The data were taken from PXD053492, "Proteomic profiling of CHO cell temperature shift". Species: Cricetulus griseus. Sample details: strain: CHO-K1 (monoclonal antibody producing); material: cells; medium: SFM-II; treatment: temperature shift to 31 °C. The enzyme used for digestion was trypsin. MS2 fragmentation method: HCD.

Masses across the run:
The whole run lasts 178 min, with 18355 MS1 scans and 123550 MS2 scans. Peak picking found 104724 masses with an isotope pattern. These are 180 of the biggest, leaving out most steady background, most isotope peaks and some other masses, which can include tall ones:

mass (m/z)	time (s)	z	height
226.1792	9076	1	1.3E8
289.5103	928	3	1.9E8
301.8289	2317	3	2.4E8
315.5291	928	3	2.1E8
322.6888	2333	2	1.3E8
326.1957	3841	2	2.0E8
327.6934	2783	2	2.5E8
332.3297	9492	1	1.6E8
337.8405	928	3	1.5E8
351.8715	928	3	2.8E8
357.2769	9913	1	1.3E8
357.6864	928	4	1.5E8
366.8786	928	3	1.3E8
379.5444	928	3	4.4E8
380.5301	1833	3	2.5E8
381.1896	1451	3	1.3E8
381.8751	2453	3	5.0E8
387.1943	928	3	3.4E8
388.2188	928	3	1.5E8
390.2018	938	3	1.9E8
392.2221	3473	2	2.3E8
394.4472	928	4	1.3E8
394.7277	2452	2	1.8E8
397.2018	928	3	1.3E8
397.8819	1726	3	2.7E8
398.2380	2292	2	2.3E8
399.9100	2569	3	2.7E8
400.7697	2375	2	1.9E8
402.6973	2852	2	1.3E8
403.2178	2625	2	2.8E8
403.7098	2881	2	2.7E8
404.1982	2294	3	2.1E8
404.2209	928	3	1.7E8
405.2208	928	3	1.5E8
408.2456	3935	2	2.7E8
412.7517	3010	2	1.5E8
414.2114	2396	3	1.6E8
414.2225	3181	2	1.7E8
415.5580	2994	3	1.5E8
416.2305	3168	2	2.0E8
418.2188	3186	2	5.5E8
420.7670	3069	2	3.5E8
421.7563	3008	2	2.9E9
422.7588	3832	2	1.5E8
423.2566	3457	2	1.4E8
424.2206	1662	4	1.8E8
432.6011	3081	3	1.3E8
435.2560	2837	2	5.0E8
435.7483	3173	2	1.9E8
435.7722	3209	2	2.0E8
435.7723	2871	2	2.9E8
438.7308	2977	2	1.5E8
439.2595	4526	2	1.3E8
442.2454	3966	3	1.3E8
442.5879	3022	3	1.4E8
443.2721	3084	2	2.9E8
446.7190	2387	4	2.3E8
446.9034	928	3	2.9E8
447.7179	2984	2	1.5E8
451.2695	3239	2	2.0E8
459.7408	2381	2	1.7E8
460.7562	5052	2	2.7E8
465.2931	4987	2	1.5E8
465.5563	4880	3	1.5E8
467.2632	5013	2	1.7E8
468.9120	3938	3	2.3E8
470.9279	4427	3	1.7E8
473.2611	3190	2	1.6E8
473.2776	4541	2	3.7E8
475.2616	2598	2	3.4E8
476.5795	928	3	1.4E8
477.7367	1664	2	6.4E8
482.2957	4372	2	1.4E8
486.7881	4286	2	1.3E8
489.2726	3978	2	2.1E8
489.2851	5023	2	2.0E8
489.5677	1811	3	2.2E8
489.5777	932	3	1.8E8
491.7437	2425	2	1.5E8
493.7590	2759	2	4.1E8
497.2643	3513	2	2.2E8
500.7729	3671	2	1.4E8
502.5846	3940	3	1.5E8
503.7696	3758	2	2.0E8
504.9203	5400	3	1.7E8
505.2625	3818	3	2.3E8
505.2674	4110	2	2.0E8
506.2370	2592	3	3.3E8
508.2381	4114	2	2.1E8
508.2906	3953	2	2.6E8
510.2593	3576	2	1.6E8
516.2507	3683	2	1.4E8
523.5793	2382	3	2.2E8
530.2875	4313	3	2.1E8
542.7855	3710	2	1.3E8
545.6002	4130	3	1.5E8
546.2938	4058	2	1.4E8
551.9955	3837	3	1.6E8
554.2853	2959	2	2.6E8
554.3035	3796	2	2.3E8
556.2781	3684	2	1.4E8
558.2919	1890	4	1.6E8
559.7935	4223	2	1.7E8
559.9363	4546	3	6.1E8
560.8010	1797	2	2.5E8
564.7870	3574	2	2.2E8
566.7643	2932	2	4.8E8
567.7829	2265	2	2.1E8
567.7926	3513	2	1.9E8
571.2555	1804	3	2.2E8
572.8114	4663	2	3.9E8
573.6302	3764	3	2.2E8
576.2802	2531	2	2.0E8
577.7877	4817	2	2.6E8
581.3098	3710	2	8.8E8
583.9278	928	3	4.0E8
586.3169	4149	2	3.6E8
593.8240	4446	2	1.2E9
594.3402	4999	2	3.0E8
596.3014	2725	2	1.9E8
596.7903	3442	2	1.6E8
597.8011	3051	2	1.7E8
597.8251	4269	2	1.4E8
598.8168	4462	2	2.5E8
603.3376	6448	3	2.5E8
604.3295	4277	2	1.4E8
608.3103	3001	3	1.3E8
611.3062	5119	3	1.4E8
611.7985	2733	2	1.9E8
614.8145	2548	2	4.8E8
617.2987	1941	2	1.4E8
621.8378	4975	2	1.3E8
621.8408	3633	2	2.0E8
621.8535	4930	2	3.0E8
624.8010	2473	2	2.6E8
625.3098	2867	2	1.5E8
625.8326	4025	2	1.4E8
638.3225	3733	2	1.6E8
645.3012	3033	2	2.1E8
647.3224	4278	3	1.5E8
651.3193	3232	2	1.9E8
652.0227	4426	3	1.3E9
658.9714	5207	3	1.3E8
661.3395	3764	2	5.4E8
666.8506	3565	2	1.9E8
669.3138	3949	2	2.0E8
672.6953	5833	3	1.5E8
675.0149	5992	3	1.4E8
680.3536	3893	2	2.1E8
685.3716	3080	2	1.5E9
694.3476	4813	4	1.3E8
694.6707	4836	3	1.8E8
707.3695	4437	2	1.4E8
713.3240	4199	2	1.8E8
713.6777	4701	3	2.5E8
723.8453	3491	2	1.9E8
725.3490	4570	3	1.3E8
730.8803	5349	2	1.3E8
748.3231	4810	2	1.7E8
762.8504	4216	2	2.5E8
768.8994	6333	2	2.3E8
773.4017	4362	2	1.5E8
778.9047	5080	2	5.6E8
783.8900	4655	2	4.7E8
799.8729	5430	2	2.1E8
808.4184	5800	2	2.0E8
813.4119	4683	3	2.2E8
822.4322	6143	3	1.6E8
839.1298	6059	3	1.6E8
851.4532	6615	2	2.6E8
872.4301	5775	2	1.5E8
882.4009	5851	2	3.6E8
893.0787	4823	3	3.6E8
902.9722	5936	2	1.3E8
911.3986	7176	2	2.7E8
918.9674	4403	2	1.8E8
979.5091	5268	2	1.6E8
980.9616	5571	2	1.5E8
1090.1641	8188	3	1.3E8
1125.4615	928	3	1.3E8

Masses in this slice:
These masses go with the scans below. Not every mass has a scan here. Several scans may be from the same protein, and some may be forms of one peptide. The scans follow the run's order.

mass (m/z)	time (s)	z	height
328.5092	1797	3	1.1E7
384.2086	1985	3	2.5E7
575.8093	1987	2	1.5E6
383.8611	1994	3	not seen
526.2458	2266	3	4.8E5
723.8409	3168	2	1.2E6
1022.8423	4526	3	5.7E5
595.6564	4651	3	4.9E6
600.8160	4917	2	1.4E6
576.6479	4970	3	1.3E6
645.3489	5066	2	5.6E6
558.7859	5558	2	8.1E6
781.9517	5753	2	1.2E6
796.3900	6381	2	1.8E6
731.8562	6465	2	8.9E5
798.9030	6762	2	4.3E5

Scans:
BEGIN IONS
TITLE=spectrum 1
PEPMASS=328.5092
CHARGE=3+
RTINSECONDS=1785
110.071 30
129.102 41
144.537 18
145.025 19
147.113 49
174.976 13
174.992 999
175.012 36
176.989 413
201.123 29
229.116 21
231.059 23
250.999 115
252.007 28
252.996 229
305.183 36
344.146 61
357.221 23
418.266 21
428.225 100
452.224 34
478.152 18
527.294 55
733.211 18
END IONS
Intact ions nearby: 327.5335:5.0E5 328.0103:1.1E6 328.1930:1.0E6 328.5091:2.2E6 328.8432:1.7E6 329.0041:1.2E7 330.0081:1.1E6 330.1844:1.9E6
Rank 1: IDDIVSGHK
Confidence: strong, 90%
Annotation: y1 +K 147.113 | y4 +SGH 428.225 | y5 +V 527.294 | b2 +ID 229.116 | b3 +D 344.146 | y1-H2O 129.102 | a2 201.123 | imm(H) 110.071

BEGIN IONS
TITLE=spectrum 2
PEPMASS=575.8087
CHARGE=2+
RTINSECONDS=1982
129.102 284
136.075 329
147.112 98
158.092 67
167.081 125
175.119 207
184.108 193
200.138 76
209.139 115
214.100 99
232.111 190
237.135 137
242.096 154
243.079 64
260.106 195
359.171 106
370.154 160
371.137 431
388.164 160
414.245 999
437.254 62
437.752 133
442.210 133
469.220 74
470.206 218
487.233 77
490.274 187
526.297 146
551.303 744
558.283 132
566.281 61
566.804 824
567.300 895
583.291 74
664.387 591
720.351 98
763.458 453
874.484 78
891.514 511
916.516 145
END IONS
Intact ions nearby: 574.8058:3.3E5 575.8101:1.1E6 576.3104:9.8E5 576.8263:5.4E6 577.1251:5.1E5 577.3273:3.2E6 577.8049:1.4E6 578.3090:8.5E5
Rank 1: QMQVLHPAAR
Confidence: very strong, 99%
Annotation: y1 +R 175.119 | y4 +PAA 414.245 | y5 +H 551.303 | y6 +L 664.387 | y7 +V 763.458 | y8 +Q 891.514 | b2 +QM 260.106 | b3 +Q 388.164 | b4 +V 487.233 | y1-NH3 158.092 | y8-NH3 874.484 | y8-NH3^2 437.752 | b2-H2O 242.096 | b2-NH3 243.079 | b3-H2O 370.154 | b3-NH3 371.137 | b4-H2O 469.220 | b4-NH3 470.206 | b5-NH3 583.291 | b6-NH3 720.351 | a2 232.111 | p-H2O^2 566.804 | p-NH3^2 567.300

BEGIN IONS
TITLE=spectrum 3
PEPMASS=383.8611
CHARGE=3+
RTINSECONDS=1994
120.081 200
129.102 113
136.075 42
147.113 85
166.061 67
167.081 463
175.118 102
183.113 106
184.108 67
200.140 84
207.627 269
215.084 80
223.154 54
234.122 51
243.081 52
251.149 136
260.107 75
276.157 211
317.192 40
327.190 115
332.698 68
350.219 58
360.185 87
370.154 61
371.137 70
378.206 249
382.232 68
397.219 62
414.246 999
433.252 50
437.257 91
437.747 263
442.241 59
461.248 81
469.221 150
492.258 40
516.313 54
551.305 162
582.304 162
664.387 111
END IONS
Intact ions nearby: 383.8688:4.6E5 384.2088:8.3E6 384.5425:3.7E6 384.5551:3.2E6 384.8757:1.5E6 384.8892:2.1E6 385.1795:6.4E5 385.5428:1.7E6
Relative to scan 2, the neutral mass is about 1.04 Da lighter. Recurring here: scan 2's y1, y4, y5 and y6.
Rank 1: (-17.03)-QM(+15.99)QVLHPAAR
Confidence: strong, 90%
Annotation: y1 +R 175.118 | y3 +AA 317.192 | y4 +P 414.246 | y4^2 207.627 | y5 +H 551.305 | y5^2 276.157 | y6 +L 664.387 | y6^2 332.698 | y7^2 +V 382.232 | y4-NH3 397.219 | y8-NH3^2 437.747 | int LH-CO 223.154 | int LH 251.149 | int VLH 350.219

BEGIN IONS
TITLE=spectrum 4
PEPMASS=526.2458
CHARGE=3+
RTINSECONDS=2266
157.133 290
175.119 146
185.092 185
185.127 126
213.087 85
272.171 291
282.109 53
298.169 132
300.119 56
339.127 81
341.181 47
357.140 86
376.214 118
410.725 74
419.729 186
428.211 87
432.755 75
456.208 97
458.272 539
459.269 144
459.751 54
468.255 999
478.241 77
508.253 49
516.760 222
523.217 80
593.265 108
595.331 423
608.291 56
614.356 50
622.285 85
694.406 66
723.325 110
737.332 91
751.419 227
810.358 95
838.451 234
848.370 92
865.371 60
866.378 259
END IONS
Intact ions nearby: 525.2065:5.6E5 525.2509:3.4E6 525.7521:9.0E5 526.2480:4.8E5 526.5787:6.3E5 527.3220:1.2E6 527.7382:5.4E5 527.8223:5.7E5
Rank 1: GGDLHSSSLTVEC(+57.02)SK
Confidence: weak, 60%
Not ruled out: other (weak, 40%)
Annotation: y4 523.217 | y5 +V 622.285 | y6 +T 723.325

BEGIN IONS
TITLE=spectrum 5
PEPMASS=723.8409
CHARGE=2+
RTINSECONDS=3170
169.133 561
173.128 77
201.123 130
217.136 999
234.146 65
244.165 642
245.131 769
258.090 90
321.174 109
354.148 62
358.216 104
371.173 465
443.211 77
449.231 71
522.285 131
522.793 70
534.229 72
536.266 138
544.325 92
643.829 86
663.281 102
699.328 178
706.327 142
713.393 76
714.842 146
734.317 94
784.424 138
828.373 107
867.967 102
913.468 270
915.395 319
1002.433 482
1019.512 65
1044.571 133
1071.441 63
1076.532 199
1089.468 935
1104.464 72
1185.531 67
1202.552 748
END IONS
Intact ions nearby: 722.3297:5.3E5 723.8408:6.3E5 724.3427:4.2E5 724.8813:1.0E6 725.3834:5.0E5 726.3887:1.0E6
Rank 1: LMLSSSEYSQSSK
Confidence: very strong, 99%
Annotation: y2 +SK 234.146 | y3 +S 321.174 | y4 +Q 449.231 | y5 +S 536.266 | y6 +Y 699.328 | y7 +E 828.373 | y8 +S 915.395 | y9 +S 1002.433 | y10 +S 1089.468 | y11 +L 1202.552 | b2 +LM 245.131 | b3 +L 358.216 | y11-NH3 1185.531 | a2 217.136 | p-H2O^2 714.842 | int LS-CO 173.128 | int LS 201.123

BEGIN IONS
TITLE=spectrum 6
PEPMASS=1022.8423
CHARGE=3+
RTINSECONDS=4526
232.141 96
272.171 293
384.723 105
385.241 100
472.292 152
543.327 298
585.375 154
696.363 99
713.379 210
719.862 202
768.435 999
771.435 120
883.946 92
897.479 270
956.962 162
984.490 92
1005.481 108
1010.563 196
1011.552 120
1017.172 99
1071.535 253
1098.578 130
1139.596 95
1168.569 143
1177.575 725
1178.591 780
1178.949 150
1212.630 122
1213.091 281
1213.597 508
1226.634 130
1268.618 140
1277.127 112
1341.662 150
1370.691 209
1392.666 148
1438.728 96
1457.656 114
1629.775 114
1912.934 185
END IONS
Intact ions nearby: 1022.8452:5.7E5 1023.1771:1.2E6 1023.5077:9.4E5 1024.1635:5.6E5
Rank 1: LGLTEQAPDTKPGASTEGSSELEPQPLTGR
Confidence: strong, 90%
Annotation: y2 +GR 232.141 | y5 +PLT 543.327 | y5^2 272.171 | y7 +PQ 768.435 | y7^2 384.723 | y8 +E 897.479 | y9 +L 1010.563 | y10 +E 1139.596 | y11 +S 1226.634 | y13 +GS 1370.691 | y19 1912.934 | y19^2 956.962 | y21^2 +TK 1071.535 | y23^2 +PD 1177.575 | y24^2 +A 1213.091 | y25^2 +Q 1277.127 | y26^2 +E 1341.662 | b4 385.241 | b7 +EQA 713.379 | y23-H2O^2 1168.569 | y25-NH3^2 1268.618 | b7-NH3 696.363 | p-NH3^3 1017.172 | y24^2 isotope 1213.597
Likely co-fragmented peptide: STAATDVNGLKPSGSENPENGGNVADLPLSR (3+), giving y4 472.292 | y5 585.375 | y7 771.435 | y12 1212.630 | y14 1438.728 | b17 1629.775

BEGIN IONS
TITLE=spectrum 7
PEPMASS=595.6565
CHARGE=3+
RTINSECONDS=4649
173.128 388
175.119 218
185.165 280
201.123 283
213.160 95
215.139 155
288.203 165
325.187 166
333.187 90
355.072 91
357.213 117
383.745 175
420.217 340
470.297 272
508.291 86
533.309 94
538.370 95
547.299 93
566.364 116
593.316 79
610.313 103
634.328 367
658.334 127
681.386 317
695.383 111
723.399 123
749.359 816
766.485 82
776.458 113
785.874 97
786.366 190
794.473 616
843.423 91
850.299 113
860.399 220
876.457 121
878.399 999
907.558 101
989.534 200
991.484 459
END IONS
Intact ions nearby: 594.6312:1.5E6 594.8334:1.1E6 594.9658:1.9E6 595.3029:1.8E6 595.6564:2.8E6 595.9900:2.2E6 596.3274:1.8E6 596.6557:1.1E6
Rank 1: VEKIPGGIIEDSC(+57.02)VLR
Confidence: very strong, 99%
Annotation: y1 +R 175.119 | y2 +L 288.203 | y4 +C(+57.02)V 547.299 | y5 +S 634.328 | y6 +D 749.359 | y7 +E 878.399 | y8 +I 991.484 | y12^2 658.334 | b3 +VEK 357.213 | b4 +I 470.297 | b7 +PGG 681.386 | b8 +I 794.473 | b9 +I 907.558 | y7-H2O 860.399 | b8-H2O 776.458 | a2 201.123 | int VL-CO 185.165 | int VL 213.160 | int IPGG 325.187

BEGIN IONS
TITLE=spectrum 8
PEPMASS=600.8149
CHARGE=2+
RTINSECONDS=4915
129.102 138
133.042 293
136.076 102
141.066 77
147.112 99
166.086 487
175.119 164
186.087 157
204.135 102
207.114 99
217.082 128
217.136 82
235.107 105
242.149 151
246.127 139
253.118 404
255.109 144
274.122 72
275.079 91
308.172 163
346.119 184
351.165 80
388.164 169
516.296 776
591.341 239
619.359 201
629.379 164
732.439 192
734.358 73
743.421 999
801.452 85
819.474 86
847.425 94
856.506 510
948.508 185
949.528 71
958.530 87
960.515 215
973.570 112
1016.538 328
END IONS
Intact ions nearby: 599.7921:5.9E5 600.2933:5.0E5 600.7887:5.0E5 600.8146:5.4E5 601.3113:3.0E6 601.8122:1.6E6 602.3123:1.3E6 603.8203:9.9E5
Rank 1: GIHPTIISESF
Confidence: very strong, 99%
Annotation: y1 +F 166.086 | y2 +S 253.118 | b3 +GIH 308.172 | b6 +PTI 619.359 | b7 +I 732.439 | b8 +S 819.474 | b9 +E 948.508 | y2-H2O 235.107 | b8-H2O 801.452

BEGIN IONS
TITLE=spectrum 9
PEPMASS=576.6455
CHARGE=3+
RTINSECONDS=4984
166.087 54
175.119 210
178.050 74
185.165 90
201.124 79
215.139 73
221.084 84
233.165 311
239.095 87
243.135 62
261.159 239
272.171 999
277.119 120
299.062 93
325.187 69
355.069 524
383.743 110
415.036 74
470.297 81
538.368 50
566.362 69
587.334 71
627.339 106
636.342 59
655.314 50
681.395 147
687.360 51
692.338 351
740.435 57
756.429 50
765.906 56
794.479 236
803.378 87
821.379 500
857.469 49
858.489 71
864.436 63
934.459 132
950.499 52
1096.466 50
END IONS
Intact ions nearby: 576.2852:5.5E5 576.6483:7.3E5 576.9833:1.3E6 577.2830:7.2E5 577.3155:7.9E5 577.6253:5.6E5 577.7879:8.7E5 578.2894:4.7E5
Against scan 7, the neutral mass is about 57.03 Da lighter. The peaks in common include scan 7's b4, b7, b8 and y1. Shifted by that mass: that scan's y6 to 692.338, y7 to 821.379, y8 to 934.459.
Rank 1: VEKIPGGIIEDSCVLR
Confidence: strong, 90%
Annotation: y1 +R 175.119 | y6 692.338 | y7 +E 821.379 | y8 +I 934.459 | b4 470.297 | b7 +PGG 681.395 | b8 +I 794.479 | y7-H2O 803.378 | a2 201.124 | int IPGG 325.187

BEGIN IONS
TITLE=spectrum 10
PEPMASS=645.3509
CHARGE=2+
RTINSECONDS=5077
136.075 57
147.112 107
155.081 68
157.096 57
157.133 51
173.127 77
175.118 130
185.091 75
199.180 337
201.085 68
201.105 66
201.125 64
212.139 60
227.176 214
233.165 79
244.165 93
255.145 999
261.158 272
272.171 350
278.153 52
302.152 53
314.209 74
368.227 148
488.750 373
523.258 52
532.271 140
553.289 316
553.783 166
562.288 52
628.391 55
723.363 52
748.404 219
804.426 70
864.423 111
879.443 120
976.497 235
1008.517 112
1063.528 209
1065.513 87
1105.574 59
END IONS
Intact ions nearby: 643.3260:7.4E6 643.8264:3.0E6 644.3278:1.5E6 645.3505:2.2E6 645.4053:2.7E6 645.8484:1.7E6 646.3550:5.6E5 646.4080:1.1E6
Rank 1: LLSPMSVNAVMK
Confidence: very strong, 99%
Annotation: y1 +K 147.112 | y2 +M 278.153 | y7 748.404 | y8 +M 879.443 | y9 +P 976.497 | y9^2 488.750 | y10 +S 1063.528 | y10^2 532.271 | b2 +LL 227.176 | b3 +S 314.209 | y10-H2O^2 523.258 | a2 199.180 | int AVM 302.152

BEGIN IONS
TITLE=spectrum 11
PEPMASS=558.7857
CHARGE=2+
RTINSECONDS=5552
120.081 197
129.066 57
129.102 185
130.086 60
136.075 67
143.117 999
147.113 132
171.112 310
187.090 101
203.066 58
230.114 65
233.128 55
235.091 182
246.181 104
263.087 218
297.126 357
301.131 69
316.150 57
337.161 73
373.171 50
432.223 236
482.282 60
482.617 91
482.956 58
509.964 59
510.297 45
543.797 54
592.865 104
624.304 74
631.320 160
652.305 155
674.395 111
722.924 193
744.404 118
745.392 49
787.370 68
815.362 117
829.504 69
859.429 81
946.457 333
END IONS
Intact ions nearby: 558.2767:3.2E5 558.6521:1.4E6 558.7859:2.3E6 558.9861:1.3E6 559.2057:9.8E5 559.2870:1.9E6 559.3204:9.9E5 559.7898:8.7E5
Rank 1: GISDLAQHYL
Confidence: very strong, 99%
Annotation: y3 +HYL 432.223 | y5 +AQ 631.320 | y6 +L 744.404 | y7 +D 859.429 | y8 +S 946.457 | b2 +GI 171.112 | b4 +SD 373.171 | a2 143.117 | int SD 203.066 | int HY 301.131 | int ISD 316.150 | int AQH 337.161 | imm(Y) 136.075

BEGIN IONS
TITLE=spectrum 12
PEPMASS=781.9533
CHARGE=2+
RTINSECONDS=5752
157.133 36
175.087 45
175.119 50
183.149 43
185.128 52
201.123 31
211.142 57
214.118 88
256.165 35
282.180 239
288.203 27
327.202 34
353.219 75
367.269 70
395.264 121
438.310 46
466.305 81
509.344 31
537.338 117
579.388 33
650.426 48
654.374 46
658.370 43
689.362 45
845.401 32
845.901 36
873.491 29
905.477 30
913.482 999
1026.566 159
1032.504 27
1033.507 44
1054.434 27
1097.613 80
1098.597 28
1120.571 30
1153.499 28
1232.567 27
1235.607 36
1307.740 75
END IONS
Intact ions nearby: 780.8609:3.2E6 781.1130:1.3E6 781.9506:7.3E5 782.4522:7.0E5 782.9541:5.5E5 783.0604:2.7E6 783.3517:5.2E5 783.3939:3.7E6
Rank 1: (-17.03)-QKIALLPNNAAELGK
Confidence: weak, 55%
Not ruled out: other (weak, 45%)
Annotation: y9 913.482 | y10 +L 1026.566 | b3 +(-17.03)-QKI 353.219 | b5 +AL 537.338 | b6 +L 650.426 | a5 509.344 | int IA-CO 157.133 | int IA 185.128 | int ALLP 395.264

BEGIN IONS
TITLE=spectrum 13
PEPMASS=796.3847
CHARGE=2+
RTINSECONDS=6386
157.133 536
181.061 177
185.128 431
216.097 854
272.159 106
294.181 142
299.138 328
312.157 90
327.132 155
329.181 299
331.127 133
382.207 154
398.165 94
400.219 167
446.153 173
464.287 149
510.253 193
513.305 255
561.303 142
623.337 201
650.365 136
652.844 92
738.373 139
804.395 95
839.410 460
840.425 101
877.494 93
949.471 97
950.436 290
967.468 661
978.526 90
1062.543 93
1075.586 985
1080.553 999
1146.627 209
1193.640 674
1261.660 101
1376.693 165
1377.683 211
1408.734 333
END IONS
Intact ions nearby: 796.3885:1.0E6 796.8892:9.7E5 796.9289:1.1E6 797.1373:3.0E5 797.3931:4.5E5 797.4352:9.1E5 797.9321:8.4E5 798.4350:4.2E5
Rank 1: SQDDAPTGGIWGFIK
Confidence: very strong, 98%
Annotation: y4 464.287 | y5 +W 650.365 | y8 +GGI 877.494 | y9 +T 978.526 | y10 +P 1075.586 | y11 +A 1146.627 | y12 +D 1261.660 | y13 +D 1376.693 | b2 +SQ 216.097 | b3 +D 331.127 | b4 +D 446.153 | int TGGI 329.181
Likely co-fragmented peptide: AISQLLQTDLSEFK (2+), giving b2 185.128 | b3 272.159 | y2 294.181 | b4 400.219 | y4 510.253 | b5 513.305 | y5 623.337 | y7 839.410 | y8 967.468 | y9 1080.553 | y10 1193.640 | y12 1408.734

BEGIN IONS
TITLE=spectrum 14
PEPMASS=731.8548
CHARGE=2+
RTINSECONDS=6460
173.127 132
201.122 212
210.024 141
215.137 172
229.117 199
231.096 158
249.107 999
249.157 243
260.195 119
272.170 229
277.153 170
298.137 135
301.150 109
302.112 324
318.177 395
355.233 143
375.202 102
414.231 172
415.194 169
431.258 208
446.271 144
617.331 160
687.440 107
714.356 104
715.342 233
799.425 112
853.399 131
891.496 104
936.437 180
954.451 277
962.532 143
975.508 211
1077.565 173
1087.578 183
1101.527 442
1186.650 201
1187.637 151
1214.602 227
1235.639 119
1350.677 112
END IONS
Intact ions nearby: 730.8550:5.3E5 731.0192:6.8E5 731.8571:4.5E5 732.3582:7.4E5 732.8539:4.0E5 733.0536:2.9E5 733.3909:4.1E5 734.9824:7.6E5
Rank 1: KIGDEYFTFITE
Confidence: strong, 85%
Not ruled out: other (very weak, 15%)
Annotation: y2 +TE 249.107 | b4 414.231 | b7 +EYF 853.399 | b8 +T 954.451 | b9 +F 1101.527 | b10 +I 1214.602 | y2-H2O 231.096 | b8-H2O 936.437

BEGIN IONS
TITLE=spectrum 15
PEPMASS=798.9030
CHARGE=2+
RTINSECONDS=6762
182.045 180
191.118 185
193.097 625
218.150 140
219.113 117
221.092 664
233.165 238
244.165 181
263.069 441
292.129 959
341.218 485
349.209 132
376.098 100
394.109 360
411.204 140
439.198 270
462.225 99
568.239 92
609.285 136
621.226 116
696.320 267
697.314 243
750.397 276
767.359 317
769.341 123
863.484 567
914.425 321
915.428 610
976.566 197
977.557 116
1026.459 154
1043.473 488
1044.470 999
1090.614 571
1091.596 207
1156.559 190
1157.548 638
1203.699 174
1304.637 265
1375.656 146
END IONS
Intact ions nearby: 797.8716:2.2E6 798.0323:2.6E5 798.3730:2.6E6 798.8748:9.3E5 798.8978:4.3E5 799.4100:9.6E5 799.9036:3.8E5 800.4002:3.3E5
Rank 1: DM(+15.99)MLNIINSSITTK
Confidence: strong, 95%
Annotation: y3 +TTK 349.209 | y7 750.397 | y8 +I 863.484 | y9 +I 976.566 | y10 +N 1090.614 | y11 +L 1203.699 | b2 +DM(+15.99) 263.069 | b3 +M 394.109 | b3-H2O 376.098 | int LNI 341.218
Likely co-fragmented peptide: GYAFIEFASFEDAK (2+), giving y2 218.150 | b2 221.092 | b3 292.129 | b4 439.198 | y5 609.285 | y6 696.320 | y7 767.359 | y8 914.425 | y9 1043.473

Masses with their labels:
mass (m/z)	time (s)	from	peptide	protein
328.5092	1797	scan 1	IDDIVSGHK	Cct3
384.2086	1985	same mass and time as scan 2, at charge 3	QMQVLHPAAR	Cct4
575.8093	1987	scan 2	QMQVLHPAAR	Cct4
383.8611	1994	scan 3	(-17.03)-QM(+15.99)QVLHPAAR	Cct4
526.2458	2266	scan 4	GGDLHSSSLTVEC(+57.02)SK (uncertain)	Tp53bp1, if the peptide is right
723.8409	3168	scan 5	LMLSSSEYSQSSK	Tp53bp1
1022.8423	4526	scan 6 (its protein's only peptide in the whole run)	LGLTEQAPDTKPGASTEGSSELEPQPLTGR	Terf2ip (rests on one peptide)
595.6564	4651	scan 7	VEKIPGGIIEDSC(+57.02)VLR	Cct3
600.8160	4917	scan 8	GIHPTIISESF	Cct4
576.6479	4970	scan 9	VEKIPGGIIEDSCVLR	Cct3
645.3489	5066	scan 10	LLSPMSVNAVMK	Cct4
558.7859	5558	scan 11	GISDLAQHYL	Cct3
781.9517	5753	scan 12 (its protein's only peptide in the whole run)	(-17.03)-QKIALLPNNAAELGK (uncertain)	Ccbe1, if the peptide is right (rests on one peptide)
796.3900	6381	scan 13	SQDDAPTGGIWGFIK	Prrc1
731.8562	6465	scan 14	KIGDEYFTFITE	Cct3
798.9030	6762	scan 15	DM(+15.99)MLNIINSSITTK	Cct3

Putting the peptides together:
- Scans 1, 7, 9, 11, 14 and 15: 5 peptides of T-complex protein 1 subunit gamma (Cct3, G3HG83). These scans cover residues 150-163, 201-216, 295-304, 354-365 and 519-527 of its 545 residues.
- Scans 2, 3, 8 and 10: 3 peptides of T-complex protein 1 subunit delta (Cct4, A0A8C2MDL6). These scans cover residues 80-89, 127-137 and 182-193 of its 539 residues.